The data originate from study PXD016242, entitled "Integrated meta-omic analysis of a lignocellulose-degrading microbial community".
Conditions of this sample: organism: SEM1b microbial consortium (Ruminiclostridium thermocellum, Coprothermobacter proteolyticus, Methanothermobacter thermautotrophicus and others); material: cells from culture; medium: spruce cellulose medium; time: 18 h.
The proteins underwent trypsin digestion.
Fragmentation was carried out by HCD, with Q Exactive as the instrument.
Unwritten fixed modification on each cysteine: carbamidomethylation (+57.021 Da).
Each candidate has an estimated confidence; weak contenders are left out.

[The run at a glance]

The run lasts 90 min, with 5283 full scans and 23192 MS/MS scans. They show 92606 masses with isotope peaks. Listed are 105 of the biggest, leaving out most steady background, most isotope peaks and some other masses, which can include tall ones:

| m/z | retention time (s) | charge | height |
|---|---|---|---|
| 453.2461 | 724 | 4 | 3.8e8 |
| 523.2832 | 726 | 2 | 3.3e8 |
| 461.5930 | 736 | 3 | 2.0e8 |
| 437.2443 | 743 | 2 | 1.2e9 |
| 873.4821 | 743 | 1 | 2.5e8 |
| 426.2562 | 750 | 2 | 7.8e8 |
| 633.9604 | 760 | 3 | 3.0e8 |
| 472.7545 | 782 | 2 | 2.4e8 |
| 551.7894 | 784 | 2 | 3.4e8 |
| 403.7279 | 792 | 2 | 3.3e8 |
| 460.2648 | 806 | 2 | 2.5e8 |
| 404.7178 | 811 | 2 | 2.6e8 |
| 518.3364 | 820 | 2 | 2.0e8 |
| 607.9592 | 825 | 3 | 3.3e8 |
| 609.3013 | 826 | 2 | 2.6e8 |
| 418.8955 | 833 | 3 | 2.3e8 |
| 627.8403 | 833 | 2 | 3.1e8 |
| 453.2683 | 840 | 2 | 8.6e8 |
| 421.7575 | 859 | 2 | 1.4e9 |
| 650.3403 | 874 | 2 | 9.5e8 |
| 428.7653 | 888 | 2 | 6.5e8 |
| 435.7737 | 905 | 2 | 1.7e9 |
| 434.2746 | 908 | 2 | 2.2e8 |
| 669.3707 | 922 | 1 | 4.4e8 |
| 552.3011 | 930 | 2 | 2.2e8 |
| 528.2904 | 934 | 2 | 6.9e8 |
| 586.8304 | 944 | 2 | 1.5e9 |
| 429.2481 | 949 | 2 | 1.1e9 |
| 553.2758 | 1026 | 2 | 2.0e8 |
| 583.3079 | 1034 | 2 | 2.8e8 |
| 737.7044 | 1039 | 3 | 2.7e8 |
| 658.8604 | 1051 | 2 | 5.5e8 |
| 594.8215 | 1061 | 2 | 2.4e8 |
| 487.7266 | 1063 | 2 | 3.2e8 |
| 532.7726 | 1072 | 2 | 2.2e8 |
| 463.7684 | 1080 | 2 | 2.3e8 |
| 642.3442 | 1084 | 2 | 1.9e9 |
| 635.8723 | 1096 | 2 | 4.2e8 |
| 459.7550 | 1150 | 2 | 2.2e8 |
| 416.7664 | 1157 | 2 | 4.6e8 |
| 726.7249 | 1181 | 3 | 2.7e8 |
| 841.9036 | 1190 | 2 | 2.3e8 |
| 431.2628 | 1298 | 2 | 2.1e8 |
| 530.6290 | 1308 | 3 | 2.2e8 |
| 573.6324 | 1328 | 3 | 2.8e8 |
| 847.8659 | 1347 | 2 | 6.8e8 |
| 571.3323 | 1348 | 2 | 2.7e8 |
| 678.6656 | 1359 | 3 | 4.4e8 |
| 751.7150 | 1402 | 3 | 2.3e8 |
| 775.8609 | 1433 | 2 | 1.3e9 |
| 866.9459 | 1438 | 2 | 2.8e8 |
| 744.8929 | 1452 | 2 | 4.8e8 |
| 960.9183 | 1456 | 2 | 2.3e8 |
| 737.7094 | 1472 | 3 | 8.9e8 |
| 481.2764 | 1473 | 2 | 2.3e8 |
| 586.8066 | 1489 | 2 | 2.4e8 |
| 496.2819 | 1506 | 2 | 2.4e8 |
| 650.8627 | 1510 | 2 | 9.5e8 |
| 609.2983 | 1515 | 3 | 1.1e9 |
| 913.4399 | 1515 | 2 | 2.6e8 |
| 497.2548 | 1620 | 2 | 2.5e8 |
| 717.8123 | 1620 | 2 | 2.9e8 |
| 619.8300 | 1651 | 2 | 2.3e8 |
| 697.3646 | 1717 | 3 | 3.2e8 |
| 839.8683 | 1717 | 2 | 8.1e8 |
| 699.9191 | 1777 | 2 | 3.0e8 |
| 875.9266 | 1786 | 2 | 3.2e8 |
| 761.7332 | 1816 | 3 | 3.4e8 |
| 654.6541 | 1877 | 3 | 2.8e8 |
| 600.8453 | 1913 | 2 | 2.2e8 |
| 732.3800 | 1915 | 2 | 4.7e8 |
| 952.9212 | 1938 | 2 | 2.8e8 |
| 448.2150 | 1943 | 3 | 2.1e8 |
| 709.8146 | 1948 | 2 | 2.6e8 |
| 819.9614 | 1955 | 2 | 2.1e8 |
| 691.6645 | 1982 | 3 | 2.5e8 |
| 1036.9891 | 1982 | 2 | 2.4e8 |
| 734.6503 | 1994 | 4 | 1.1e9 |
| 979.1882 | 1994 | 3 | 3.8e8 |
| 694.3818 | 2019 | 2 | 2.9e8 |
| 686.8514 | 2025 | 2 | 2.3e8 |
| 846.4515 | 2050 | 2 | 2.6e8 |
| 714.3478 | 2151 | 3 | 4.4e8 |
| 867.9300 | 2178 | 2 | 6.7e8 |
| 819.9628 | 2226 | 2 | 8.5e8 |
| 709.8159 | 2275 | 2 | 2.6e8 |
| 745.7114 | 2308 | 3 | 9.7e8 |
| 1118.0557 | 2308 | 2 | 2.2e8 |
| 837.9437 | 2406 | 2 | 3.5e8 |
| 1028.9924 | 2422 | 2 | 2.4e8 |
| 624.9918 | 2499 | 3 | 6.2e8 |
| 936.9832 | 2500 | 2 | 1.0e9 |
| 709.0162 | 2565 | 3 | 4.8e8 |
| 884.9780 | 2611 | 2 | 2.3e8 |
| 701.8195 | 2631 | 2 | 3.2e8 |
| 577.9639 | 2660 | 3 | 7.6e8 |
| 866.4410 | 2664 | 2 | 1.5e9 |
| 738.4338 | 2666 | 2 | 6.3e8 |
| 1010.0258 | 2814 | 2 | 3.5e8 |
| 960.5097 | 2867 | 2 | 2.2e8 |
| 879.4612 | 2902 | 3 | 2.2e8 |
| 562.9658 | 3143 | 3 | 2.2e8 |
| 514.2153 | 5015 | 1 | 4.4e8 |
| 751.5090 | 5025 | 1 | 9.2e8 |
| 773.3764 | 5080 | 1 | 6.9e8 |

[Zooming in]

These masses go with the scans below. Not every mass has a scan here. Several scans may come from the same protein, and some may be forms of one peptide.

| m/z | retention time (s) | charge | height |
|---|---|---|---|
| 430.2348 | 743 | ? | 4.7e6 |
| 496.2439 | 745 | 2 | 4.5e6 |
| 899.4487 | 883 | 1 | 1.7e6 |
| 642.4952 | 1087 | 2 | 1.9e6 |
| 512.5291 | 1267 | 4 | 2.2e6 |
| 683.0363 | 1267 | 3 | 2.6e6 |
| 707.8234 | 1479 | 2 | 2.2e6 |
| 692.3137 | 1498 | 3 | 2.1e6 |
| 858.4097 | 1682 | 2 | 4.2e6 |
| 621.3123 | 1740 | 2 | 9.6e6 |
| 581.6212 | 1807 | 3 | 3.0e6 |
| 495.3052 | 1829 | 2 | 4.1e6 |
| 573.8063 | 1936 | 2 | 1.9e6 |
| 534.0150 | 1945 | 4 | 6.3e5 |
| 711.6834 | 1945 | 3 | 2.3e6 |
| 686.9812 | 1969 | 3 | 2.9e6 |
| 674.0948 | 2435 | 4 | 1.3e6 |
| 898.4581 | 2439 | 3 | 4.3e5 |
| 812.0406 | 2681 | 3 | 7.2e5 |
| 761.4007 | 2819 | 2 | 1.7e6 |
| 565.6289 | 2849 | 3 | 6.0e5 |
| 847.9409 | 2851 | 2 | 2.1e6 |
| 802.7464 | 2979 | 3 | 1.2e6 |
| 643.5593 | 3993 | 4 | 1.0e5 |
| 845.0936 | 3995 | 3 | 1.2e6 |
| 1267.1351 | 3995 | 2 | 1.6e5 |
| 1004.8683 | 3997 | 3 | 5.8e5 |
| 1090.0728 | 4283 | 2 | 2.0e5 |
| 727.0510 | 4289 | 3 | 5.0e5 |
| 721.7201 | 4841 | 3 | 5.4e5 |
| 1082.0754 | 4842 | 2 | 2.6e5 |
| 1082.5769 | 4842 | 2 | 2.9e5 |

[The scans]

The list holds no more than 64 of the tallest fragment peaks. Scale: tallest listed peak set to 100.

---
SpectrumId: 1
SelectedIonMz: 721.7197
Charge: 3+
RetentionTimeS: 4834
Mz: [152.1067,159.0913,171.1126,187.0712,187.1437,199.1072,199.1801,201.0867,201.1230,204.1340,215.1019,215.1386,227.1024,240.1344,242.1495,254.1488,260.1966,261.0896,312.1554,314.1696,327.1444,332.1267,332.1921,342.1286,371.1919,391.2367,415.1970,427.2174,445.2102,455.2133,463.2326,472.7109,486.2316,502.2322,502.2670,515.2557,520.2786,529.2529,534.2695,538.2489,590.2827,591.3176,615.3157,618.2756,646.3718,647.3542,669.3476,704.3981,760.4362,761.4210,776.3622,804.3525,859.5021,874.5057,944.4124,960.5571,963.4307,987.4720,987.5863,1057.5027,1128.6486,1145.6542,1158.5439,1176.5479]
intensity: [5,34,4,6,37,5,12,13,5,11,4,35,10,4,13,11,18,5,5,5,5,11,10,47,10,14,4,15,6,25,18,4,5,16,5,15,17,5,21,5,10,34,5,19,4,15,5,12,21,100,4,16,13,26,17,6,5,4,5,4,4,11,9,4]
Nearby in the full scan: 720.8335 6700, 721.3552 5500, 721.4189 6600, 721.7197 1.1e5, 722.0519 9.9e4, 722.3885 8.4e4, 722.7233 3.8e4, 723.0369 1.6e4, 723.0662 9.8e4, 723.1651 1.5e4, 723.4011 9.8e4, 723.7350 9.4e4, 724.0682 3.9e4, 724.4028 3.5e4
Explained peaks: 159.0913 = imm(W), 171.1126 = internal-LG, 187.1437 = a2, 199.1072 = internal-TP, 201.0867 = internal-AE, 215.1386 = b2, 227.1024 = internal-PE, 242.1495 = internal-GIA, 260.1966 = y2, 261.0896 = internal-EM, 314.1696 = internal-IAE, 332.1267 = internal-AEM, 342.1286 = internal-PED, 371.1919 = internal-GIAE, 391.2367 = y3, 445.2102 = internal-IAEM, 455.2133 = internal-PEDI, 463.2326 = internal-IYW, 502.2670 = y4-H2O, 520.2786 = y4, 538.2489 = b5-H2O, 591.3176 = y5, 618.2756 = internal-PEDIY, 669.3476 = b6, 704.3981 = y6, 761.4210 = y7, 804.3525 = internal-PEDIYW, 874.5057 = y8, 987.5863 = y9, 1057.5027 = b9-H2O, 1145.6542 = y11, 1158.5439 = b10-H2O, 1176.5479 = b10
Best match: LTPEDIYWGTLLGIAEMIK, confident
From: 5-methylthioadenosine/S-adenosylhomocysteine deaminase (mtaD, A3DEQ2, Acetivibrio thermocellus)

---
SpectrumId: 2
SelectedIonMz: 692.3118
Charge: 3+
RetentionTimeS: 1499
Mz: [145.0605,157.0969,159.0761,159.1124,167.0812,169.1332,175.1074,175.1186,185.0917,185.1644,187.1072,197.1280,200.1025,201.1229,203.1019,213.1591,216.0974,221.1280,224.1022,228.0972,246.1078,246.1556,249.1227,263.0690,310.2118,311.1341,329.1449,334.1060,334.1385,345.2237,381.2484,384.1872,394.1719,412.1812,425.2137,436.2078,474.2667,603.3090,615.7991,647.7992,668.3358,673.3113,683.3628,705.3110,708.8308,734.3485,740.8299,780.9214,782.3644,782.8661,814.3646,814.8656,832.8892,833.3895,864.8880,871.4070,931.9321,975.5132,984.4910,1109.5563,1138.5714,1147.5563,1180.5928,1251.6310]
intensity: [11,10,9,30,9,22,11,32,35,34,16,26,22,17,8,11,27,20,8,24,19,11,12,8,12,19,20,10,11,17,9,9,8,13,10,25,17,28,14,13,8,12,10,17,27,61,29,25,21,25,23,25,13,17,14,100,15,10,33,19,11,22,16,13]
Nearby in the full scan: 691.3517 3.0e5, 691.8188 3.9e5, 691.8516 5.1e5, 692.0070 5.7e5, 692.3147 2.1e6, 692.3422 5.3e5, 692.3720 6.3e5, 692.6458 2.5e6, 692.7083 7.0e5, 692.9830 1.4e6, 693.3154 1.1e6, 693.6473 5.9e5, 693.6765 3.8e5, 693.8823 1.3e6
Explained peaks: 145.0605 = b2, 159.0761 = internal-GT, 175.1074 = internal-TT-CO, 175.1186 = y1, 185.0917 = internal-TT-H2O, 203.1019 = internal-TT, 221.1280 = internal-TF-CO, 228.0972 = b3-H2O, 246.1078 = b3, 246.1556 = y2, 249.1227 = internal-TF, 263.0690 = internal-DM(ox), 329.1449 = b4-H2O, 334.1060 = internal-ADM(ox), 334.1385 = internal-FAD, 345.2237 = y3, 436.2078 = y7^2, 474.2667 = y4, 603.3090 = y5, 615.7991 = y10-CH4SO^2, 647.7992 = y10^2, 673.3113 = y11-CH4SO^2, 705.3110 = y11^2, 708.8308 = y12-CH4SO^2, 734.3485 = y6, 740.8299 = y12^2, 782.3644 = y13-CH4SO^2, 782.8661 = y13-CH4SO^2 iso1, 814.3646 = y13^2, 814.8656 = y13^2 iso1, 832.8892 = y14-CH4SO^2, 833.3895 = y14-CH4SO^2 iso1, 864.8880 = y14^2, 871.4070 = y7, 984.4910 = y8, 1147.5563 = y9
Best match: SGTTTFADM(ox)YLHMEEVAR, confident
From: 5-methylthioadenosine/S-adenosylhomocysteine deaminase (mtaD, A3DEQ2, Acetivibrio thermocellus)

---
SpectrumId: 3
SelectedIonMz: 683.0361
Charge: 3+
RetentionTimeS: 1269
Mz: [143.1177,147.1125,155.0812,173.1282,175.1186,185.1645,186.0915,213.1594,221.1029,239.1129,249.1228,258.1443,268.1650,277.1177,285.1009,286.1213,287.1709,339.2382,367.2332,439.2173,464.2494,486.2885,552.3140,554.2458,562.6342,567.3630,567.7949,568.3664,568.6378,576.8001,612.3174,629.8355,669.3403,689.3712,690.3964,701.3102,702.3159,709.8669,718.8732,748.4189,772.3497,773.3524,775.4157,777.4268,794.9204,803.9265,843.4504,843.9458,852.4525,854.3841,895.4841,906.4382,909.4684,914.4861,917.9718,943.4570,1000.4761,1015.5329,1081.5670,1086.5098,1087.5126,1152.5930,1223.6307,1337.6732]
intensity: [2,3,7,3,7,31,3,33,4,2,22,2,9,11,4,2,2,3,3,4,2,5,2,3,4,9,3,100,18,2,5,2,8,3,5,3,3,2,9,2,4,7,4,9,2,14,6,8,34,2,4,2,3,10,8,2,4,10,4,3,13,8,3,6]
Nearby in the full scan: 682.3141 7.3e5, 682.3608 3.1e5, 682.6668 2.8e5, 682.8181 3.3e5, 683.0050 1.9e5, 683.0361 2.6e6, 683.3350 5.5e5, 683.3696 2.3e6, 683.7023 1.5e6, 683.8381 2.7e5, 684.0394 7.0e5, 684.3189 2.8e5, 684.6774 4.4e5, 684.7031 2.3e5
Explained peaks: 155.0812 = internal-PG, 175.1186 = y1, 185.1645 = a2, 213.1594 = b2, 221.1029 = internal-HT-H2O, 239.1129 = internal-HT, 268.1650 = internal-PGL, 286.1213 = internal-MPG, 367.2332 = internal-PGLV, 552.3140 = internal-PGLVNA, 567.7949 = y10-H2O^2, 568.6378 = y16^3, 576.8001 = y10^2, 612.3174 = y11^2, 669.3403 = y12^2, 690.3964 = y6, 709.8669 = y13-H2O^2, 718.8732 = y13^2, 775.4157 = y14^2, 777.4268 = y7, 794.9204 = y15-H2O^2, 803.9265 = y15^2, 843.4504 = y16-H2O^2, 843.9458 = y16-NH3^2, 852.4525 = y16^2, 914.4861 = y8, 917.9718 = y17^2, 1015.5329 = y9, 1152.5930 = y10, 1223.6307 = y11, 1337.6732 = y12
Best match: LVMPGLVNAHTHSGMTILR, confident
From: 5-methylthioadenosine/S-adenosylhomocysteine deaminase (mtaD, A3DEQ2, Acetivibrio thermocellus)

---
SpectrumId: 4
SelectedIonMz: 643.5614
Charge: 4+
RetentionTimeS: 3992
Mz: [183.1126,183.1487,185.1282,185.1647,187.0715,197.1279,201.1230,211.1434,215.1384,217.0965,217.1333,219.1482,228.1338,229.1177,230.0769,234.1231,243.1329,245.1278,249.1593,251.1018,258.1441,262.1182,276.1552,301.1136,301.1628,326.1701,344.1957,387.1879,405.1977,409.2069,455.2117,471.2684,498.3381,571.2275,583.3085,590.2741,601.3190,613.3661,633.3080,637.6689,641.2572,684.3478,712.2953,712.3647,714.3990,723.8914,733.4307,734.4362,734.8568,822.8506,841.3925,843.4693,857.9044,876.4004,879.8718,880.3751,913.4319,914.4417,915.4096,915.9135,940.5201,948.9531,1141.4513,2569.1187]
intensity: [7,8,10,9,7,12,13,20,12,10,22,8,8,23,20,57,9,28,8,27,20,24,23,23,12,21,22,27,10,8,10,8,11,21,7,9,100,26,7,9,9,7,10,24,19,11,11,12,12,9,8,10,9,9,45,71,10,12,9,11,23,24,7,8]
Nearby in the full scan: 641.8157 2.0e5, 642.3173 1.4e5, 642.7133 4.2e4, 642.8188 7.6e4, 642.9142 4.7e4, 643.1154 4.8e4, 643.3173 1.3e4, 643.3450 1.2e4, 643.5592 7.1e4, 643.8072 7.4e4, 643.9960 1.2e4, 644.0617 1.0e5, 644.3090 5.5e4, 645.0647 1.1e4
Explained peaks: 234.1231 = a2, 258.1441 = y2-H2O, 262.1182 = b2, 276.1552 = y2, 301.1136 = internal-AND, 301.1628 = y5^2, 326.1701 = internal-PVE, 387.1879 = y3-H2O, 405.1977 = y3, 455.2117 = internal-PVEE, 583.3085 = y5-H2O, 601.3190 = y5, 714.3990 = y6, 913.4319 = y15^2, 948.9531 = y16^2, 1141.4513 = b10
Best match: NFANDLALEDWLFGNVLPVEEK plus a potassium ion in place of a proton (+37.956 Da), site not determined, tentative
From: 5-methylthioadenosine/S-adenosylhomocysteine deaminase (mtaD, A3DEQ2, Acetivibrio thermocellus), if the peptide is right

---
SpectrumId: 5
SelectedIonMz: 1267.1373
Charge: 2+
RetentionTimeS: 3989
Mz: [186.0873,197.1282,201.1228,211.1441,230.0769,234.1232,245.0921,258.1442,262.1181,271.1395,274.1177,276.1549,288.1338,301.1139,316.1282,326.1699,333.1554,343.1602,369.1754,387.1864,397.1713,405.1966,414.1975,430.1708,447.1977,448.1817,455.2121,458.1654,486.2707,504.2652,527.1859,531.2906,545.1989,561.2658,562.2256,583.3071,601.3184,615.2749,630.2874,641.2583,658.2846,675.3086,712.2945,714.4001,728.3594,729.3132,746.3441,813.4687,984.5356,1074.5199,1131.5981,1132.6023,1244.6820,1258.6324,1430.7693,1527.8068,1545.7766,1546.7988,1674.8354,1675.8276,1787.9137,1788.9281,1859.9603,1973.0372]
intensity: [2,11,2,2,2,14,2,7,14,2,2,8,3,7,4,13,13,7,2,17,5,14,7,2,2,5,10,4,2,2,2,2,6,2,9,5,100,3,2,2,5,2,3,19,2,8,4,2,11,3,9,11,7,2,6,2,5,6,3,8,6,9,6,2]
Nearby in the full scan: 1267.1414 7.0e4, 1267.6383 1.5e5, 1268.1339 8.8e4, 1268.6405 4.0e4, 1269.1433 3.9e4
Explained peaks: 186.0873 = internal-AN, 197.1282 = internal-PV, 211.1441 = internal-LP, 230.0769 = internal-ND, 234.1232 = a2, 245.0921 = b2-NH3, 258.1442 = y2-H2O, 262.1181 = b2, 271.1395 = internal-GNV, 276.1549 = y2, 301.1139 = internal-AND, 316.1282 = b3-NH3, 326.1699 = internal-PVE, 333.1554 = b3, 343.1602 = internal-NDL, 387.1864 = y3-H2O, 405.1966 = y3, 414.1975 = internal-ANDL, 430.1708 = b4-NH3, 447.1977 = b4, 448.1817 = internal-FAND, 455.2121 = internal-PVEE, 504.2652 = y4, 545.1989 = b5-NH3, 562.2256 = b5, 583.3071 = y5-H2O, 601.3184 = y5, 658.2846 = b6-NH3, 675.3086 = b6, 714.4001 = y6, 729.3132 = b7-NH3, 746.3441 = b7, 813.4687 = y7, 984.5356 = y9, 1131.5981 = y10, 1132.6023 = y10 iso1, 1244.6820 = y11, 1430.7693 = y12, 1674.8354 = y14, 1787.9137 = y15, 1788.9281 = y15 iso1
Best match: NFANDLALEDWLFGNVLPVEEK, confident
From: 5-methylthioadenosine/S-adenosylhomocysteine deaminase (mtaD, A3DEQ2, Acetivibrio thermocellus)

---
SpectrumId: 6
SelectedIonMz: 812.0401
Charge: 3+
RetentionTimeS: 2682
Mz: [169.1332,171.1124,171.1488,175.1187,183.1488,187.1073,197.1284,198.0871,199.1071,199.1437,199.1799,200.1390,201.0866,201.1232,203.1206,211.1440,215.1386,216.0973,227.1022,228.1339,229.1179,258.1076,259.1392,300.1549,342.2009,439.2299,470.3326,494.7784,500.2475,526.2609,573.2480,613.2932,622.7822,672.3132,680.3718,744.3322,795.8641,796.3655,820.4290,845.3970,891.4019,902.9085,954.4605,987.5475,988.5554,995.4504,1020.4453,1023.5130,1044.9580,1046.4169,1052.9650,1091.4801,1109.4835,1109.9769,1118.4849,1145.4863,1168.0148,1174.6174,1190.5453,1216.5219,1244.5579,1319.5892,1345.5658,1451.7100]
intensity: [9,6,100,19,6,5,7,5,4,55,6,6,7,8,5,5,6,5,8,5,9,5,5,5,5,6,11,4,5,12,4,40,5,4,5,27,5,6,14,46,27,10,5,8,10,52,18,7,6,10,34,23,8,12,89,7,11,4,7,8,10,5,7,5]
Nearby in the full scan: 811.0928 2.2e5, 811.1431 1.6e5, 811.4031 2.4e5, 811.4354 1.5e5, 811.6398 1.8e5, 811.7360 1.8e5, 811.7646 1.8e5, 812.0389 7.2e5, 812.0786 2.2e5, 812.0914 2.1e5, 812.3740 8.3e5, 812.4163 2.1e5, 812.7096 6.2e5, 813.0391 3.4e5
Explained peaks: 171.1124 = internal-VA, 171.1488 = a2, 175.1187 = y1, 199.1437 = b2, 201.0866 = internal-AE, 201.1232 = internal-EV-CO, 229.1179 = internal-EV, 259.1392 = y2-NH3, 300.1549 = internal-EVA, 439.2299 = y3, 500.2475 = internal-VRDE, 526.2609 = y4, 613.2932 = y5, 622.7822 = b11^2, 672.3132 = b12^2, 744.3322 = y6, 795.8641 = y13^2, 796.3655 = y13^2 iso1, 845.3970 = y14^2, 891.4019 = y7, 902.9085 = y15^2, 995.4504 = y17^2, 1020.4453 = y8, 1052.9650 = y18^2, 1091.4801 = y9, 1109.4835 = y19-H2O^2, 1109.9769 = y19-NH3^2, 1118.4849 = y19^2, 1168.0148 = y20^2, 1190.5453 = y10, 1244.5579 = b11, 1319.5892 = y11
Best match: VVMDGQDVRDEVAEFMSSYTR, confident
From: a variant or close relative of Serine hydroxymethyltransferase (glyA, O27433, Methanothermobacter thermautotrophicus)

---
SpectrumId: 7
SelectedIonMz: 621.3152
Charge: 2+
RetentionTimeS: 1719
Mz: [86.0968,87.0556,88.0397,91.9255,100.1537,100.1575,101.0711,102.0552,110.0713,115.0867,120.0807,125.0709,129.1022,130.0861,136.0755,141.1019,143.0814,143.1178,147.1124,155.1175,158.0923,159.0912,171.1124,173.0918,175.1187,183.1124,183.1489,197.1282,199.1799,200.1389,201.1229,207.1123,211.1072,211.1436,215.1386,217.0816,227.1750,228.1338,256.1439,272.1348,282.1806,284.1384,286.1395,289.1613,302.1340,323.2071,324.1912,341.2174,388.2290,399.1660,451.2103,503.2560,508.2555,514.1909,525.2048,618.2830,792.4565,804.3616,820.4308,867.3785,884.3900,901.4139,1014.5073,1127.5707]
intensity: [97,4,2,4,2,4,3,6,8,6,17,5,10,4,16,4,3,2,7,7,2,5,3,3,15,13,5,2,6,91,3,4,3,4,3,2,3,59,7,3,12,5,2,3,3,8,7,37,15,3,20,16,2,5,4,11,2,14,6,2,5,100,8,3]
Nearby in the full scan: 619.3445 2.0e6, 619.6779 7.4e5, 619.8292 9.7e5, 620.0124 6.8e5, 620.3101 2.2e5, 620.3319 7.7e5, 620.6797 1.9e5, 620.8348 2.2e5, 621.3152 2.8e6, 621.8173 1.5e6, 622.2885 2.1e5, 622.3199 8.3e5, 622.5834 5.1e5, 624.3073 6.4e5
Explained peaks: 86.0968 = imm(L/I), 87.0556 = a1, 88.0397 = imm(D), 158.0923 = y1-NH3, 159.0912 = imm(W), 175.1187 = y1, 183.1489 = internal-LP-CO, 199.1799 = internal-LL-CO, 200.1389 = a2, 211.1072 = b2-NH3, 211.1436 = internal-LP, 227.1750 = internal-LL, 228.1338 = b2, 256.1439 = internal-PW-CO, 272.1348 = y2-NH3, 284.1384 = internal-PW, 289.1613 = y2, 323.2071 = b3-H2O, 324.1912 = b3-NH3, 341.2174 = b3, 388.2290 = y3, 399.1660 = internal-PWD, 451.2103 = y7^2, 503.2560 = y4, 514.1909 = internal-PWDD, 618.2830 = y5, 804.3616 = y6, 884.3900 = y7-NH3, 901.4139 = y7, 1014.5073 = y8
Best match: NLLPWDDVNR, confident
From: Serine hydroxymethyltransferase (glyA, O27433, Methanothermobacter thermautotrophicus)

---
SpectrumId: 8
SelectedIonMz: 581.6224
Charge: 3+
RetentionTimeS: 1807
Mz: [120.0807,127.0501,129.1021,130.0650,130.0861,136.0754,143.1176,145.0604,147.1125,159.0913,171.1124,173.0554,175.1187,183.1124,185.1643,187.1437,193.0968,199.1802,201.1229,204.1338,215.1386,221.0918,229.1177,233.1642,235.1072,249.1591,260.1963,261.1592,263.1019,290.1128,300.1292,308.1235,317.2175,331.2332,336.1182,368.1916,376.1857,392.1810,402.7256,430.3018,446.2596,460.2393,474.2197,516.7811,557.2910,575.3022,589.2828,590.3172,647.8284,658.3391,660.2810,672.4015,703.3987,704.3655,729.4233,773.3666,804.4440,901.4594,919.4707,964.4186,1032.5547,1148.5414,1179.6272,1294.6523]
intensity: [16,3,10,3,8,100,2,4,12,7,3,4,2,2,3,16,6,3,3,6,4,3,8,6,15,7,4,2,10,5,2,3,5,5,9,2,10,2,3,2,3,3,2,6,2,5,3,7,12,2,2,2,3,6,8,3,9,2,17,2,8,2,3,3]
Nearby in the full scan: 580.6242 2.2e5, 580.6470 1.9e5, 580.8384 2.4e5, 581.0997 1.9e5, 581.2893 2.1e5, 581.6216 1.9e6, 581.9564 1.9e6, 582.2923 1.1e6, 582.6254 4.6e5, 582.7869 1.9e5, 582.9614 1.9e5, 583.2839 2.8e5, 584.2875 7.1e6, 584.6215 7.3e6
Explained peaks: 120.0807 = imm(F), 129.1021 = y1-H2O, 130.0861 = y1-NH3, 136.0754 = imm(Y), 145.0604 = a2, 147.1125 = y1, 173.0554 = b2, 193.0968 = internal-GY-CO, 201.1229 = internal-ID-CO, 221.0918 = internal-GY, 229.1177 = internal-ID, 233.1642 = internal-FI-CO, 235.1072 = internal-DF-CO, 260.1963 = y2, 261.1592 = internal-FI, 263.1019 = internal-DF, 308.1235 = a3, 331.2332 = y3, 336.1182 = b3, 376.1857 = internal-IDF, 392.1810 = internal-YID, 402.7256 = y7^2, 446.2596 = y4, 460.2393 = y8^2, 474.2197 = internal-DTKE, 516.7811 = y9^2, 557.2910 = y5-H2O, 575.3022 = y5, 590.3172 = y10^2, 647.8284 = y11^2, 703.3987 = y6, 704.3655 = y12^2, 804.4440 = y7, 901.4594 = y8-H2O, 919.4707 = y8, 1032.5547 = y9, 1179.6272 = y10, 1294.6523 = y11
Best match: DGYIDFIDTKEDALK, confident
From: 5-methylthioadenosine/S-adenosylhomocysteine deaminase (mtaD, A3DEQ2, Acetivibrio thermocellus)

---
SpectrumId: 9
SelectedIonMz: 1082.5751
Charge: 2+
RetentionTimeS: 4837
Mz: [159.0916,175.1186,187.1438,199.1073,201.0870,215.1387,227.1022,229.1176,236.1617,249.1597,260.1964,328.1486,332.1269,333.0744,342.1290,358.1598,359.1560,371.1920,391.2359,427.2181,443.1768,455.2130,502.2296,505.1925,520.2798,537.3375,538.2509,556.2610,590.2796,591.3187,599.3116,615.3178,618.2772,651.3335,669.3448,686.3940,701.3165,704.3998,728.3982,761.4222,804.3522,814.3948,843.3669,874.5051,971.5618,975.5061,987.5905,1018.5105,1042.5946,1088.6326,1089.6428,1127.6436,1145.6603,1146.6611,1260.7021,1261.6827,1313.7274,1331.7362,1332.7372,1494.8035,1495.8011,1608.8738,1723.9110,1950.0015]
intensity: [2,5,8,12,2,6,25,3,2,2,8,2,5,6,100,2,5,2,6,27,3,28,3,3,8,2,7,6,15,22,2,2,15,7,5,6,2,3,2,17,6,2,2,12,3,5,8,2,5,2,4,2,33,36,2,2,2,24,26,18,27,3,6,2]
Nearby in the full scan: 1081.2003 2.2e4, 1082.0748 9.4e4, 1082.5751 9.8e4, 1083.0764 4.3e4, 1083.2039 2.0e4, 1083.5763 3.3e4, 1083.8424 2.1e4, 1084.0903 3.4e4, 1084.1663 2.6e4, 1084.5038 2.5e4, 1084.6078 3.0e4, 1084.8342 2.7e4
Explained peaks: 159.0916 = imm(W), 187.1438 = a2, 215.1387 = b2, 260.1964 = y2, 328.1486 = internal-TPE, 332.1269 = internal-AEM, 342.1290 = internal-PED, 358.1598 = internal-EDI, 371.1920 = internal-GIAE, 391.2359 = y3, 443.1768 = internal-TPED, 455.2130 = internal-PEDI, 520.2798 = y4, 538.2509 = b5-H2O, 556.2610 = b5, 591.3187 = y5, 618.2772 = internal-PEDIY, 651.3335 = b6-H2O, 669.3448 = b6, 686.3940 = y6-H2O, 704.3998 = y6, 761.4222 = y7, 804.3522 = internal-PEDIYW, 814.3948 = b7-H2O, 874.5051 = y8, 987.5905 = y9, 1088.6326 = y10, 1089.6428 = y10 iso1, 1127.6436 = y11-H2O, 1145.6603 = y11, 1146.6611 = y11 iso1, 1313.7274 = y12-H2O, 1331.7362 = y12, 1332.7372 = y12 iso1, 1494.8035 = y13, 1495.8011 = y13 iso1
Best match: LTPEDIYWGTLLGIAEMIK picked at isotope +1, confident
From: 5-methylthioadenosine/S-adenosylhomocysteine deaminase (mtaD, A3DEQ2, Acetivibrio thermocellus)

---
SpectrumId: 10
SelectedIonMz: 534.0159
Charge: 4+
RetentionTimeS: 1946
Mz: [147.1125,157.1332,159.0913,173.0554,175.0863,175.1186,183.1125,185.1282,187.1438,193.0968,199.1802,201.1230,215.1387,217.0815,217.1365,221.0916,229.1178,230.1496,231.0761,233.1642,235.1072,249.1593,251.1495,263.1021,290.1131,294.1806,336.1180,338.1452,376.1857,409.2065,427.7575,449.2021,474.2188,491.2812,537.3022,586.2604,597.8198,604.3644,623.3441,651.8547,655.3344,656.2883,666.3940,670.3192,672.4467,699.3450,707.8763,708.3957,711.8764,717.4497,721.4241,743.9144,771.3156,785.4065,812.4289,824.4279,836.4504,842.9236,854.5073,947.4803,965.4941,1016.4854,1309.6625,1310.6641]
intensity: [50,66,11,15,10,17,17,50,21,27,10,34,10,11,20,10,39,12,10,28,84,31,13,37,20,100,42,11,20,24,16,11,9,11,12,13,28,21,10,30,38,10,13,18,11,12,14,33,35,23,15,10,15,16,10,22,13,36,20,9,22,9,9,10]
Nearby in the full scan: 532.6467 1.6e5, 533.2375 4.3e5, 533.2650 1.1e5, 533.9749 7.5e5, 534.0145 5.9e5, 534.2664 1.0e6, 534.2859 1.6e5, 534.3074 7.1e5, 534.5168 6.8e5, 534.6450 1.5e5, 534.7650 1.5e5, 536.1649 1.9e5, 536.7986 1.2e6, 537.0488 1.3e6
Relative to scan 8, the neutral mass is about 390.19 Da heavier. The peaks in common include that scan's b2, b3 and y1. Shifted by that mass, divided by the ion's charge: scan 8's y3 to 721.4241 (y6 here), y4 to 836.4504 (y7 here), y5 to 965.4941 (y8 here), y7^2 to 597.8198 (y10^2 here), y8 to 1309.6625 (y11 here).
Explained peaks: 147.1125 = y1, 173.0554 = b2, 294.1806 = y2, 336.1180 = b3, 376.1857 = internal-IDF, 409.2065 = y3, 449.2021 = b4, 474.2188 = internal-DTKE, 537.3022 = y4, 597.8198 = y10^2, 655.3344 = y11^2, 711.8764 = y12^2, 721.4241 = y6, 785.4065 = y13^2, 836.4504 = y7, 842.9236 = y14^2, 947.4803 = y8-H2O, 965.4941 = y8, 1309.6625 = y11, 1310.6641 = y11 iso1
Best match: DGYIDFIDTKEDALKDFK, confident
From: 5-methylthioadenosine/S-adenosylhomocysteine deaminase (mtaD, A3DEQ2, Acetivibrio thermocellus)
Likely interfering peptide: LALGYDLHLLSASVK, 3+, precursor 533.98. Ions: 185.1282 = b2, 491.2812 = y5, 604.3644 = y6, 717.4497 = y7, 854.5073 = y8

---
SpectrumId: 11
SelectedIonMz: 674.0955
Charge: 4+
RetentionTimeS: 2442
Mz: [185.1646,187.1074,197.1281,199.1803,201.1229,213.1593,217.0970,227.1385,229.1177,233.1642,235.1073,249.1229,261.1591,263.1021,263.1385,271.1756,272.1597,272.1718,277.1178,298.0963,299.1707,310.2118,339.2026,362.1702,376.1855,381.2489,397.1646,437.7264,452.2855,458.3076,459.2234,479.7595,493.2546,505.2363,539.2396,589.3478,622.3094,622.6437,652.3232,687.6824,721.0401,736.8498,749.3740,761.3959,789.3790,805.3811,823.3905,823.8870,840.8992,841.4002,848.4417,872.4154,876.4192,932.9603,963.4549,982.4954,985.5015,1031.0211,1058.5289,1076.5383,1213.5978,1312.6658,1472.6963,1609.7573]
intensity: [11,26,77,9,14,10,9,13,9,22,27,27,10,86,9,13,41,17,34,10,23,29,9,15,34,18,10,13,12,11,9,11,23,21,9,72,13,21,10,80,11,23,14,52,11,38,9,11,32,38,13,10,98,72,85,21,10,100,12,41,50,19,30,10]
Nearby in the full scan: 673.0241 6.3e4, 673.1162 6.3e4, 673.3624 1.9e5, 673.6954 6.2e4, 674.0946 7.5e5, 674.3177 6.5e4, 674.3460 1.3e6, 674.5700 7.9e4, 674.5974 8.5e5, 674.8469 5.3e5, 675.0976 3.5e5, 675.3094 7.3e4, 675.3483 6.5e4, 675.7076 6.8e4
Explained peaks: 185.1646 = internal-VI-CO, 197.1281 = internal-VP, 201.1229 = internal-LS, 213.1593 = internal-VI, 233.1642 = internal-IF-CO, 235.1073 = internal-FD-CO, 261.1591 = internal-IF, 263.1021 = internal-FD, 271.1756 = y2-NH3, 272.1597 = b3, 298.0963 = internal-HC, 310.2118 = internal-PVI, 362.1702 = internal-FDV, 376.1855 = internal-IFD, 381.2489 = internal-PVIA, 397.1646 = internal-HCV, 452.2855 = internal-PVIAA, 458.3076 = y4, 459.2234 = internal-FDVP, 589.3478 = y5, 622.3094 = y17^3, 622.6437 = y17^3 iso1, 687.6824 = y19^3, 736.8498 = y13^2, 761.3959 = y7, 805.3811 = y14^2, 840.8992 = y15^2, 841.4002 = y15^2 iso1, 876.4192 = y8, 932.9603 = y17^2, 963.4549 = y9, 982.4954 = y18^2, 1031.0211 = y19^2, 1058.5289 = y10-H2O, 1076.5383 = y10, 1213.5978 = y11, 1312.6658 = y12, 1472.6963 = y13, 1609.7573 = y14
Best match: TGIFDVPVIAAHCVHLSDGDMGIIR, confident
From: 5-methylthioadenosine/S-adenosylhomocysteine deaminase (mtaD, A3DEQ2, Acetivibrio thermocellus)

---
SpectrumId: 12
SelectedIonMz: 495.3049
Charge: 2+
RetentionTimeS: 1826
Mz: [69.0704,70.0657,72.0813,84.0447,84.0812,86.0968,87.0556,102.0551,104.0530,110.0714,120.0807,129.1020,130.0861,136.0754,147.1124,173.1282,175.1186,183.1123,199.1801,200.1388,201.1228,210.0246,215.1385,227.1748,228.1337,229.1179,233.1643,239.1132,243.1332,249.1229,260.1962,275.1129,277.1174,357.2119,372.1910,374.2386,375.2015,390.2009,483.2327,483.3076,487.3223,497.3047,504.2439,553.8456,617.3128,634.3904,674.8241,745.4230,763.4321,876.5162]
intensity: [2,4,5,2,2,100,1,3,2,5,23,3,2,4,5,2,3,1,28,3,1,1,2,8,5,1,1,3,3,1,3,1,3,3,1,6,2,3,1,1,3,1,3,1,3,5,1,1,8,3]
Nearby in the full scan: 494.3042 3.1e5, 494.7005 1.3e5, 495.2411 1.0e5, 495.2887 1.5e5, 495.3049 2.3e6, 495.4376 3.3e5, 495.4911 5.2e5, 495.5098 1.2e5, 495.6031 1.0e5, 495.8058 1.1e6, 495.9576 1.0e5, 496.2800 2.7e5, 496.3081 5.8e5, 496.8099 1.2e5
Explained peaks: 84.0447 = imm(E-H2O), 84.0812 = imm(K-NH3), 86.0968 = imm(L/I), 87.0556 = imm(N), 102.0551 = imm(E), 120.0807 = imm(F), 129.1020 = y1-H2O, 130.0861 = y1-NH3, 147.1124 = y1, 199.1801 = a2, 200.1388 = internal-LN-CO, 215.1385 = internal-EL-CO, 227.1748 = b2, 228.1337 = internal-LN, 243.1332 = internal-EL, 249.1229 = internal-FE-CO, 277.1174 = internal-FE, 357.2119 = y3-NH3, 372.1910 = internal-IFE-H2O, 374.2386 = y3, 390.2009 = internal-IFE, 487.3223 = b4, 504.2439 = internal-FELN, 745.4230 = y6-H2O, 763.4321 = y6, 876.5162 = y7
Best match: IIIFELNK, leaning
From: Methyltransferase FkbM family (TEPIRE1_0859, F4LWZ9, Tepidanaerobacter acetatoxydans), if the peptide is right

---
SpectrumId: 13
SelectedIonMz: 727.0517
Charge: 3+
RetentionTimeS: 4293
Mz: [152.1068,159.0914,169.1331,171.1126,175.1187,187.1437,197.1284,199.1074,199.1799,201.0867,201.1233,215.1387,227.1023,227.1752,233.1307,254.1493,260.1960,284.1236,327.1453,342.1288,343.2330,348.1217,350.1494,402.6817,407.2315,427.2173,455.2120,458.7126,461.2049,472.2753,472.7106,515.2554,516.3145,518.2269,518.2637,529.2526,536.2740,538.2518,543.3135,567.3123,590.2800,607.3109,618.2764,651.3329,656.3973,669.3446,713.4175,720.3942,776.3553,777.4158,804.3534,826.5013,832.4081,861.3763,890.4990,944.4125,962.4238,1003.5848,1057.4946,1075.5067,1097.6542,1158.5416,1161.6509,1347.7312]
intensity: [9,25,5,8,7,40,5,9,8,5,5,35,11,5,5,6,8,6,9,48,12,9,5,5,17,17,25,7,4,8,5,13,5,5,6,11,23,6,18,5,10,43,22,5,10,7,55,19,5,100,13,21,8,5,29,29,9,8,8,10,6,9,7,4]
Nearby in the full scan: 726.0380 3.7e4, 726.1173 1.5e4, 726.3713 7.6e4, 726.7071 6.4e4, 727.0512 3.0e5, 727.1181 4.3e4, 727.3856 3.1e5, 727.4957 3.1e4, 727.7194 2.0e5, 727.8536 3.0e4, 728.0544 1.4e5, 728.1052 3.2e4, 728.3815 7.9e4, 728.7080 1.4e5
Compared with scan 1, the neutral mass is about 16.00 Da heavier. Shared peaks include that scan's b2, b6 and y2. Moved by the same mass: scan 1's y3 to 407.2315, y4 to 536.2740, y5 to 607.3109, y6 to 720.3942, y7 to 777.4158.
Explained peaks: 159.0914 = imm(W), 171.1126 = internal-LG, 187.1437 = a2, 197.1284 = b2-H2O, 199.1074 = internal-TP, 199.1799 = internal-LL-CO, 201.0867 = internal-AE, 215.1387 = b2, 227.1023 = internal-PE, 227.1752 = internal-LL, 260.1960 = y2, 342.1288 = internal-PED, 343.2330 = y3-CH4SO, 348.1217 = internal-AEM(ox), 350.1494 = internal-YW, 407.2315 = y3, 455.2120 = internal-PEDI, 461.2049 = internal-IAEM(ox), 472.2753 = y4-CH4SO, 518.2637 = y4-H2O, 536.2740 = y4, 538.2518 = b5-H2O, 543.3135 = y5-CH4SO, 590.2800 = y5-NH3, 607.3109 = y5, 618.2764 = internal-PEDIY, 651.3329 = b6-H2O, 656.3973 = y6-CH4SO, 669.3446 = b6, 713.4175 = y7-CH4SO, 720.3942 = y6, 777.4158 = y7, 804.3534 = internal-PEDIYW, 826.5013 = y8-CH4SO, 832.4081 = b7, 890.4990 = y8, 1003.5848 = y9, 1057.4946 = b9-H2O, 1075.5067 = b9, 1097.6542 = y11-CH4SO, 1158.5416 = b10-H2O, 1161.6509 = y11, 1347.7312 = y12
Best match: LTPEDIYWGTLLGIAEM(ox)IK, confident
From: 5-methylthioadenosine/S-adenosylhomocysteine deaminase (mtaD, A3DEQ2, Acetivibrio thermocellus)

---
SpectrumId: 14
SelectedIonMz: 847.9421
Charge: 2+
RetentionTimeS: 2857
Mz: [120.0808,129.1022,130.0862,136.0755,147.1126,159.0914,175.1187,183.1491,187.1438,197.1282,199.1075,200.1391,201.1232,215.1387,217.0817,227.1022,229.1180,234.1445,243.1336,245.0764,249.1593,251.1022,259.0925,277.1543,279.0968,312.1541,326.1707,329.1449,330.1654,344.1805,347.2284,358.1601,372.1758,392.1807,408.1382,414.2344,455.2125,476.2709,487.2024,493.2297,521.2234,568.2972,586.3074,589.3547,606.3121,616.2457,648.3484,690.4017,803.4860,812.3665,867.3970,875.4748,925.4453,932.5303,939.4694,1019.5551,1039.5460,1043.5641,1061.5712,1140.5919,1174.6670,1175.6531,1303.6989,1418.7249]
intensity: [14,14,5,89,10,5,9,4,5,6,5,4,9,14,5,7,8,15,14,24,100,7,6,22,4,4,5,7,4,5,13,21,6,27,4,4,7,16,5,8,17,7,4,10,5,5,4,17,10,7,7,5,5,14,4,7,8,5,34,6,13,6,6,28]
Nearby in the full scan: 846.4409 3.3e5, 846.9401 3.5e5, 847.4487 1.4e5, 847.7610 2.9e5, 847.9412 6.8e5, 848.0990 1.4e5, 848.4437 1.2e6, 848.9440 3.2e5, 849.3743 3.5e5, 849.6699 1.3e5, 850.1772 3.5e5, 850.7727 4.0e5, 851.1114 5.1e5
Explained peaks: 129.1022 = y1-H2O, 130.0862 = y1-NH3, 136.0755 = imm(Y), 147.1126 = y1, 187.1438 = internal-LT-CO, 197.1282 = internal-LT-H2O, 201.1232 = internal-LS, 215.1387 = internal-LT, 217.0817 = internal-DE-CO, 229.1180 = internal-ID, 234.1445 = y2, 243.1336 = internal-EI, 245.0764 = internal-DE, 249.1593 = a2, 259.0925 = internal-EE, 277.1543 = b2, 312.1541 = internal-ELS-H2O, 326.1707 = internal-ELT-H2O, 330.1654 = internal-ELS, 344.1805 = internal-ELT, 347.2284 = y3, 358.1601 = internal-IDE, 372.1758 = internal-EIE, 392.1807 = b3, 476.2709 = y4, 487.2024 = internal-DEIE, 493.2297 = a4, 521.2234 = b4, 589.3547 = y5, 690.4017 = y6, 803.4860 = y7, 932.5303 = y8, 1043.5641 = y9-H2O, 1061.5712 = y9, 1303.6989 = y11, 1418.7249 = y12
Best match: YIDEIEELTIELSK, confident
From: Serine hydroxymethyltransferase (glyA, O27433, Methanothermobacter thermautotrophicus)

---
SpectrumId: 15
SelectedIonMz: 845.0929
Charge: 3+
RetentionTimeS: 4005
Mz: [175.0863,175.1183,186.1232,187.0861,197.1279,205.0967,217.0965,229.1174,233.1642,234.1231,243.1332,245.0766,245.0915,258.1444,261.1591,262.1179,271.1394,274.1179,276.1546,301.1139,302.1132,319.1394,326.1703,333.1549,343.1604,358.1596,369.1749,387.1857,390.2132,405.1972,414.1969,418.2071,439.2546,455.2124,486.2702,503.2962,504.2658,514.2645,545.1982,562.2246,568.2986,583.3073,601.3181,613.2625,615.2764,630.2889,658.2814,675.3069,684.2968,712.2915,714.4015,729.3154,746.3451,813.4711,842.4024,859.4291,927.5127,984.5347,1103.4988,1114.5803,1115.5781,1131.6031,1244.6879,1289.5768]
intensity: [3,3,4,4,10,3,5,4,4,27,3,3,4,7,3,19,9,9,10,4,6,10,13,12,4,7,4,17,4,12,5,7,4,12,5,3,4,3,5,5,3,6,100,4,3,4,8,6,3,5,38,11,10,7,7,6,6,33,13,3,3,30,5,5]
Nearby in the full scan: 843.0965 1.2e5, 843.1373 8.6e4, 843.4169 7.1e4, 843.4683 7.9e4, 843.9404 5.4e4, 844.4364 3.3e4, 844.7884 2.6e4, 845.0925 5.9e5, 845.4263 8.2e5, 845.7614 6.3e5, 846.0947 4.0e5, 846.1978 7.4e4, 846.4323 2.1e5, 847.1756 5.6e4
The same neutral mass as scan 5, at another charge and at about the same time. Recurring here: that scan's y3, y4, y5, y6, y7, y9, y10 and y11.
Explained peaks: 197.1279 = internal-PV, 205.0967 = internal-FG, 229.1174 = internal-DL, 233.1642 = internal-LF-CO, 234.1231 = a2, 243.1332 = internal-LE, 245.0766 = internal-ED, 245.0915 = b2-NH3, 258.1444 = y2-H2O, 261.1591 = internal-LF, 262.1179 = b2, 271.1394 = internal-GNV, 274.1179 = internal-DW-CO, 276.1546 = y2, 301.1139 = internal-AND, 302.1132 = internal-DW, 319.1394 = internal-FGN, 326.1703 = internal-PVE, 333.1549 = b3, 343.1604 = internal-NDL, 358.1596 = internal-LED, 387.1857 = y3-H2O, 405.1972 = y3, 414.1969 = internal-ANDL, 418.2071 = internal-FGNV, 439.2546 = internal-LPVE, 455.2124 = internal-PVEE, 504.2658 = y4, 545.1982 = b5-NH3, 562.2246 = b5, 583.3073 = y5-H2O, 601.3181 = y5, 658.2814 = b6-NH3, 675.3069 = b6, 714.4015 = y6, 729.3154 = b7-NH3, 746.3451 = b7, 813.4711 = y7, 842.4024 = b8-NH3, 859.4291 = b8, 927.5127 = y8, 984.5347 = y9, 1103.4988 = b10, 1114.5803 = y10-NH3, 1115.5781 = y10-NH3 iso1, 1131.6031 = y10, 1244.6879 = y11, 1289.5768 = b11
Best match: NFANDLALEDWLFGNVLPVEEK, confident
From: 5-methylthioadenosine/S-adenosylhomocysteine deaminase (mtaD, A3DEQ2, Acetivibrio thermocellus)

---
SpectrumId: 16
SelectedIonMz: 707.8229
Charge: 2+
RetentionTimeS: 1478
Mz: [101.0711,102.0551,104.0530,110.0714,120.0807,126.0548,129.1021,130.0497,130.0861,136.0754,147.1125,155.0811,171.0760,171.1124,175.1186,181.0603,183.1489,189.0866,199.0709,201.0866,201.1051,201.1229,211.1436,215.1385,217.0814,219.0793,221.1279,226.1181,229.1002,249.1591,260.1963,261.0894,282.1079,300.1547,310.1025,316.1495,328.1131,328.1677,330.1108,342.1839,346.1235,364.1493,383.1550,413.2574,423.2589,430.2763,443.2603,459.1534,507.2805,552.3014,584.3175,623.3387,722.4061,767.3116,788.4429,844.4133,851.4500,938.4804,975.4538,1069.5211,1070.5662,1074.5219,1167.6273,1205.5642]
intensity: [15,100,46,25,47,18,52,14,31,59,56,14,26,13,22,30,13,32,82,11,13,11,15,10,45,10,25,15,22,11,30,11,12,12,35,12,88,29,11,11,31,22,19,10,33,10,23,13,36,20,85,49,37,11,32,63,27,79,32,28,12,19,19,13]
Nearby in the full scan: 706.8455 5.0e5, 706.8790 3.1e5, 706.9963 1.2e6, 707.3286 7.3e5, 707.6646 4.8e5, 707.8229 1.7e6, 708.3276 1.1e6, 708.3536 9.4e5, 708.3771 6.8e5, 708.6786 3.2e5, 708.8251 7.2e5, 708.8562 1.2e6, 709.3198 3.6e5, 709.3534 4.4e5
Explained peaks: 102.0551 = a1, 104.0530 = imm(M), 129.1021 = y1-H2O, 130.0861 = y1-NH3, 136.0754 = imm(Y), 147.1125 = y1, 171.1124 = internal-VA, 189.0866 = a2, 199.0709 = b2-H2O, 201.0866 = internal-AE, 217.0814 = b2, 219.0793 = internal-MS, 260.1963 = y2, 261.0894 = internal-EM, 300.1547 = internal-EVA, 316.1495 = internal-SEV, 328.1131 = b3-H2O, 346.1235 = b3, 364.1493 = internal-AEY, 423.2589 = y3, 459.1534 = b4-H2O, 552.3014 = y4, 623.3387 = y5, 722.4061 = y6, 851.4500 = y7, 938.4804 = y8, 1069.5211 = y9
Best match: ESEMSEVAEYIK, confident
From: Serine hydroxymethyltransferase (glyA, O27433, Methanothermobacter thermautotrophicus)

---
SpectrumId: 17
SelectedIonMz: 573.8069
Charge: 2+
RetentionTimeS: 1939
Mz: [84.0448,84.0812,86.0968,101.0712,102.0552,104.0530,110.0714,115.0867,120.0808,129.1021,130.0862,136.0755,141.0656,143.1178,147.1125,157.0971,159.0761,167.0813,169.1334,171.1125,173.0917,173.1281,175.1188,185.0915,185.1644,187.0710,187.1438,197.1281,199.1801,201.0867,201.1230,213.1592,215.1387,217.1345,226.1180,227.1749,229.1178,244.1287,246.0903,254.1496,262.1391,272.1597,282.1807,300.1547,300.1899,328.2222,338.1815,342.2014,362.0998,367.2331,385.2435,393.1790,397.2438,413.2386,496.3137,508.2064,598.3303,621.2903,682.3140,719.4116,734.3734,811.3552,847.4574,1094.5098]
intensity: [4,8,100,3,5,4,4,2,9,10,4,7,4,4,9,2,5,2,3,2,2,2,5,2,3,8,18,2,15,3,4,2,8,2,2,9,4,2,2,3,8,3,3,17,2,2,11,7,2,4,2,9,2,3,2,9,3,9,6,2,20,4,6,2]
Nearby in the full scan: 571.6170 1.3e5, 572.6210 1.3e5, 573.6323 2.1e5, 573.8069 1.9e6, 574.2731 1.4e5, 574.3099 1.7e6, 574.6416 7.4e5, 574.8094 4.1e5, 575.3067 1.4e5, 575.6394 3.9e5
Explained peaks: 84.0812 = imm(K-NH3), 86.0968 = imm(L/I), 104.0530 = imm(M), 129.1021 = y1-H2O, 130.0862 = y1-NH3, 147.1125 = y1, 159.0761 = a2, 187.0710 = b2, 199.1801 = internal-LI-CO, 201.1230 = internal-DL-CO, 227.1749 = internal-LI, 229.1178 = internal-DL, 244.1287 = y2-H2O, 262.1391 = y2, 272.1597 = a3, 300.1547 = b3, 342.2014 = internal-DLI, 362.0998 = internal-DMD, 385.2435 = a4, 393.1790 = y3, 413.2386 = b4, 508.2064 = y4, 621.2903 = y5, 734.3734 = y6, 847.4574 = y7
Best match: ADLILIDMDK, confident
From: 5-methylthioadenosine/S-adenosylhomocysteine deaminase (mtaD, A3DEQ2, Acetivibrio thermocellus)

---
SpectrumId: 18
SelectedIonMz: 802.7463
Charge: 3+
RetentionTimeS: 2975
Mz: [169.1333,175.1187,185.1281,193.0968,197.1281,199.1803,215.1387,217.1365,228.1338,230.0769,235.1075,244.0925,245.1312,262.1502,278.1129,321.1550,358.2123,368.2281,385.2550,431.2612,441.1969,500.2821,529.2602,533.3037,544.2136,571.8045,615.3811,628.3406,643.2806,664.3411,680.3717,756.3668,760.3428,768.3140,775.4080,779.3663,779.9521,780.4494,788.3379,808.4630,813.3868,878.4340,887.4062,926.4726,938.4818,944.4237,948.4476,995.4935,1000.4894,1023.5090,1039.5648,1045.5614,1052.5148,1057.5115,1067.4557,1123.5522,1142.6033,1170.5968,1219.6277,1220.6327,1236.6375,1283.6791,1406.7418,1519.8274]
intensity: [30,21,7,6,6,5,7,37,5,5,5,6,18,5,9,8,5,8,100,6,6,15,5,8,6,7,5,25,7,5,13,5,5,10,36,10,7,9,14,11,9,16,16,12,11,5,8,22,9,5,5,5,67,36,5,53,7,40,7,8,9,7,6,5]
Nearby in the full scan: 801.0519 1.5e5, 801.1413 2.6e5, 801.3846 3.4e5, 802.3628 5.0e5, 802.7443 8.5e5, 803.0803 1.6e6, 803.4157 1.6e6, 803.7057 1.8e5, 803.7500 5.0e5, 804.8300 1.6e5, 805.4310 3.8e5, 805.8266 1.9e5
Explained peaks: 175.1187 = y1, 185.1281 = internal-IA, 217.1365 = a2, 244.0925 = internal-QD, 245.1312 = b2, 278.1129 = internal-GGY, 368.2281 = y3-NH3, 385.2550 = y3, 500.2821 = y4, 529.2602 = b10^2, 628.3406 = y5, 760.3428 = a7, 775.4080 = y6, 788.3379 = b7, 887.4062 = b8, 995.4935 = y8, 1000.4894 = b9, 1052.5148 = y9, 1057.5115 = b10, 1123.5522 = y10, 1142.6033 = a11, 1170.5968 = b11, 1236.6375 = y11, 1283.6791 = b12, 1406.7418 = y13, 1519.8274 = y14
Best match: IMYDGAHVLGLIAGGYFQDPLR, confident
From: Serine hydroxymethyltransferase (glyA, O27433, Methanothermobacter thermautotrophicus)

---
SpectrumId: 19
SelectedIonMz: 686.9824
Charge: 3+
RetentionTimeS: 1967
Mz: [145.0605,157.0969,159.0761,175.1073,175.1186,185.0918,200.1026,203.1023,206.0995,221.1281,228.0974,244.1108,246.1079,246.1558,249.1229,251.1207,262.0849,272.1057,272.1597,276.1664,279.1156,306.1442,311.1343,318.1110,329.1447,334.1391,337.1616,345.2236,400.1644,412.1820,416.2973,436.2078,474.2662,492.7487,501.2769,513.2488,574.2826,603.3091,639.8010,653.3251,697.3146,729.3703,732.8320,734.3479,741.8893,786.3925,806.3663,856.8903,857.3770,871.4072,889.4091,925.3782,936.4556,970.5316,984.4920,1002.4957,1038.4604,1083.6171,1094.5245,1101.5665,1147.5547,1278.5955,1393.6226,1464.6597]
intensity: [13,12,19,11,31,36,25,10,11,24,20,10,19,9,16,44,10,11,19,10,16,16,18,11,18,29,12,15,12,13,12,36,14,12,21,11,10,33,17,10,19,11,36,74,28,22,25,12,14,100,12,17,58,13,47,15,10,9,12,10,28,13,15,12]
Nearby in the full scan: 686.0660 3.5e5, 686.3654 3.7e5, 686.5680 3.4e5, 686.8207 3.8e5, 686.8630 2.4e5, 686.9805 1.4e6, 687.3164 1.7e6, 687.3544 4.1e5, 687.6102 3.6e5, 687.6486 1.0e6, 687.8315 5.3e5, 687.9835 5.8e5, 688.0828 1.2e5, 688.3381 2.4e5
Against scan 2, this peptide measures about 15.99 Da lighter. Shared peaks include scan 2's y3, y4, y5, y6, y7, y7^2, y8 and y9. Shifted by that mass, divided by the ion's charge: scan 2's y10^2 to 639.8010, y11^2 to 697.3146, y12^2 to 732.8320, y13^2 to 806.3663, y14^2 to 856.8903.
Explained peaks: 145.0605 = b2, 159.0761 = internal-GT, 175.1073 = internal-TT-CO, 175.1186 = y1, 185.0918 = internal-TT-H2O, 203.1023 = internal-TT, 221.1281 = internal-TF-CO, 228.0974 = b3-H2O, 246.1079 = b3, 246.1558 = y2, 249.1229 = internal-TF, 318.1110 = internal-ADM, 329.1447 = b4-H2O, 334.1391 = internal-FAD, 345.2236 = y3, 436.2078 = y7^2, 474.2662 = y4, 492.7487 = y8^2, 574.2826 = y9^2, 603.3091 = y5, 639.8010 = y10^2, 697.3146 = y11^2, 732.8320 = y12^2, 734.3479 = y6, 806.3663 = y13^2, 856.8903 = y14^2, 871.4072 = y7, 984.4920 = y8, 1147.5547 = y9, 1278.5955 = y10, 1393.6226 = y11, 1464.6597 = y12
Best match: SGTTTFADMYLHMEEVAR, confident
From: 5-methylthioadenosine/S-adenosylhomocysteine deaminase (mtaD, A3DEQ2, Acetivibrio thermocellus)

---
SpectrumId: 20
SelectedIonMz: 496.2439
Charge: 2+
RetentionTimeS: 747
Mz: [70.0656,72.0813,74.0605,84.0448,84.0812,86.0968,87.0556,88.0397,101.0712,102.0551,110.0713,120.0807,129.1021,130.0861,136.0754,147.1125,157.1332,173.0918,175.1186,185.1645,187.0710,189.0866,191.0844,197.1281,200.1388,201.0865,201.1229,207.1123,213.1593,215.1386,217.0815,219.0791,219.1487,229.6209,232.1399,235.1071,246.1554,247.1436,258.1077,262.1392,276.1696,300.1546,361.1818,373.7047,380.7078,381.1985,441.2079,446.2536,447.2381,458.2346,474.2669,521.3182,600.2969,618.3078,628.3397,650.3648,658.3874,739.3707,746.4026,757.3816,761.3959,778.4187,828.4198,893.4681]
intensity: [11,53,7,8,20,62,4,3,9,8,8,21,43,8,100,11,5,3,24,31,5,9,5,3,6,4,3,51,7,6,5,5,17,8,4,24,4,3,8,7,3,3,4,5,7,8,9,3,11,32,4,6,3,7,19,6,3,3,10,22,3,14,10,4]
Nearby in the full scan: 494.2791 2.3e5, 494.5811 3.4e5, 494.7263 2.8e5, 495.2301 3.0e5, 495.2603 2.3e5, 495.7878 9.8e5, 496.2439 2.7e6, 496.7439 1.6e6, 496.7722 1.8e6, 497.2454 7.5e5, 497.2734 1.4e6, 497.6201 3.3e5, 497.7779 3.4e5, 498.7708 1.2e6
Explained peaks: 70.0656 = imm(P), 84.0448 = imm(E-H2O), 86.0968 = imm(L/I), 102.0551 = imm(E), 136.0754 = imm(Y), 173.0918 = internal-AE-CO, 175.1186 = y1, 187.0710 = internal-EG, 201.0865 = internal-AE, 207.1123 = a2, 229.6209 = y4^2, 235.1071 = b2, 258.1077 = internal-AEG, 300.1546 = internal-EGL, 361.1818 = y3, 441.2079 = y4-NH3, 458.2346 = y4, 628.3397 = y6, 739.3707 = y7-H2O, 757.3816 = y7, 828.4198 = y8
Best match: YAEGLPGER, fairly confident
From: Serine hydroxymethyltransferase (glyA, O27433, Methanothermobacter thermautotrophicus)

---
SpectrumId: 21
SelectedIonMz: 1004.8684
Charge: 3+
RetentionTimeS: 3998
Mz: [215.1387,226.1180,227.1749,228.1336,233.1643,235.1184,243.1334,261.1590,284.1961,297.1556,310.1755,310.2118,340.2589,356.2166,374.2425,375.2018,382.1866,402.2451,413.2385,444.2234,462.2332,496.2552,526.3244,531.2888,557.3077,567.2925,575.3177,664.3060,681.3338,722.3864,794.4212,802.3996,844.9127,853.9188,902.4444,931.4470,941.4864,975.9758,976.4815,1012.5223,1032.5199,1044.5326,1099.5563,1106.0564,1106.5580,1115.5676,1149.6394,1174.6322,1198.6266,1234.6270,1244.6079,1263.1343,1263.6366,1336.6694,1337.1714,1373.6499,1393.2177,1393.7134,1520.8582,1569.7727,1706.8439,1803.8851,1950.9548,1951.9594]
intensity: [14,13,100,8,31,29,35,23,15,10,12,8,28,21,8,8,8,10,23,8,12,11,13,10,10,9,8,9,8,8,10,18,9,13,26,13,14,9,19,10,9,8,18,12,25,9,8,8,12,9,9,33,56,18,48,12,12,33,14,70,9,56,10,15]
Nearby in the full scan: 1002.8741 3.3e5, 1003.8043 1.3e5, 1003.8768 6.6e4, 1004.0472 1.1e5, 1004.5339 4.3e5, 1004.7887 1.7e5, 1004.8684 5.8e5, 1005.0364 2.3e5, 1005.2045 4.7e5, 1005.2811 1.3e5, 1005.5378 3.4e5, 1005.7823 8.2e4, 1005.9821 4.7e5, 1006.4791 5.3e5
Explained peaks: 215.1387 = internal-LE-CO, 227.1749 = b2, 228.1336 = internal-VGA, 233.1643 = internal-LF-CO, 235.1184 = internal-PH, 243.1334 = internal-LE, 261.1590 = internal-LF, 340.2589 = b3, 374.2425 = internal-ILF, 375.2018 = internal-LFGG, 382.1866 = internal-FPH, 402.2451 = y4, 531.2888 = y5, 802.3996 = y8, 844.9127 = y16-H2O^2, 853.9188 = y16^2, 902.4444 = y17^2, 931.4470 = y9, 975.9758 = y18^2, 976.4815 = y18^2 iso1, 1032.5199 = y19^2, 1044.5326 = y10, 1106.0564 = y20^2, 1106.5580 = y20^2 iso1, 1115.5676 = y11, 1234.6270 = y23^2, 1244.6079 = y12, 1263.1343 = y24^2, 1263.6366 = y24^2 iso1, 1336.6694 = y25^2, 1337.1714 = y25^2 iso1, 1373.6499 = y13, 1393.2177 = y26^2, 1393.7134 = y26^2 iso1, 1569.7727 = y15, 1706.8439 = y16, 1803.8851 = y17, 1950.9548 = y18, 1951.9594 = y18 iso1
Best match: IILFGGSLFLFPHPVEEALEAAEEVGAR picked at isotope +1, confident
From: Serine hydroxymethyltransferase (glyA, O27433, Methanothermobacter thermautotrophicus)

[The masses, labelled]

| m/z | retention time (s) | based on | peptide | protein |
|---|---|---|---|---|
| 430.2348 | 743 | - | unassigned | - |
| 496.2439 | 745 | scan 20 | YAEGLPGER | glyA |
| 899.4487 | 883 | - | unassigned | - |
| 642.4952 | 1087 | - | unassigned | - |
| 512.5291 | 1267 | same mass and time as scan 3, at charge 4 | LVMPGLVNAHTHSGMTILR | mtaD |
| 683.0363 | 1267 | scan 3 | LVMPGLVNAHTHSGMTILR | mtaD |
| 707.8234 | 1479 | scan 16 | ESEMSEVAEYIK | glyA |
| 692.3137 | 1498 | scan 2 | SGTTTFADM(ox)YLHMEEVAR | mtaD |
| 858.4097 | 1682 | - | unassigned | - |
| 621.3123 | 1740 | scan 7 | NLLPWDDVNR | glyA |
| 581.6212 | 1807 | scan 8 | DGYIDFIDTKEDALK | mtaD |
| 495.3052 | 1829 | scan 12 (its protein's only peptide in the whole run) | IIIFELNK (uncertain) | Methyltransferase FkbM family (F4LWZ9), if the peptide is right (rests on one peptide) |
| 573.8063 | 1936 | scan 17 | ADLILIDMDK | mtaD |
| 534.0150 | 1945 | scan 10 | DGYIDFIDTKEDALKDFK | mtaD |
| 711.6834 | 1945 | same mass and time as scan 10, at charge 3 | DGYIDFIDTKEDALKDFK | mtaD |
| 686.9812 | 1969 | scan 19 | SGTTTFADMYLHMEEVAR | mtaD |
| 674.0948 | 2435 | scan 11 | TGIFDVPVIAAHCVHLSDGDMGIIR | mtaD |
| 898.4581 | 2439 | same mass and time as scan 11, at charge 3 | TGIFDVPVIAAHCVHLSDGDMGIIR | mtaD |
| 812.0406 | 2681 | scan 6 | VVMDGQDVRDEVAEFMSSYTR | a variant or close relative of glyA |
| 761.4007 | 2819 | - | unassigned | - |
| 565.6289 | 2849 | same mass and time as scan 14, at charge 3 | YIDEIEELTIELSK | glyA |
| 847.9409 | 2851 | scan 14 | YIDEIEELTIELSK | glyA |
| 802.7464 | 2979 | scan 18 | IMYDGAHVLGLIAGGYFQDPLR | glyA |
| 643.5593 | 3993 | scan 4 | NFANDLALEDWLFGNVLPVEEK and a potassium ion in place of a proton (+37.956 Da), position not fixed by the fragments (only a guess) | mtaD, if the peptide is right |
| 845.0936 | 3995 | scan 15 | NFANDLALEDWLFGNVLPVEEK | mtaD |
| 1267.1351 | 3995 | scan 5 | NFANDLALEDWLFGNVLPVEEK | mtaD |
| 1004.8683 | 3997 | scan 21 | IILFGGSLFLFPHPVEEALEAAEEVGAR picked at isotope +1 | glyA |
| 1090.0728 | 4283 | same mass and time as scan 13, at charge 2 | LTPEDIYWGTLLGIAEM(ox)IK | mtaD |
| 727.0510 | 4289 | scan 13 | LTPEDIYWGTLLGIAEM(ox)IK | mtaD |
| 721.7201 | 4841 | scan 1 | LTPEDIYWGTLLGIAEMIK | mtaD |
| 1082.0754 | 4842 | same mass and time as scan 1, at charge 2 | LTPEDIYWGTLLGIAEMIK | mtaD |
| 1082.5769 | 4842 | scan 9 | LTPEDIYWGTLLGIAEMIK picked at isotope +1 | mtaD |

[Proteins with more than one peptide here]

- Scans 1, 2, 3, 5, 8, 9, 10, 11, 13, 15, 17 and 19: 8 peptides of 5-methylthioadenosine/S-adenosylhomocysteine deaminase (mtaD, A3DEQ2, Acetivibrio thermocellus). These scans cover residues 29-46, 57-134, 238-262 and 363-372 of its 431 residues. Scan 4 may belong here too.
- Scans 6, 7, 14, 16, 18, 20 and 21: 7 peptides of Serine hydroxymethyltransferase (glyA, O27433, Methanothermobacter thermautotrophicus) or of its close relatives.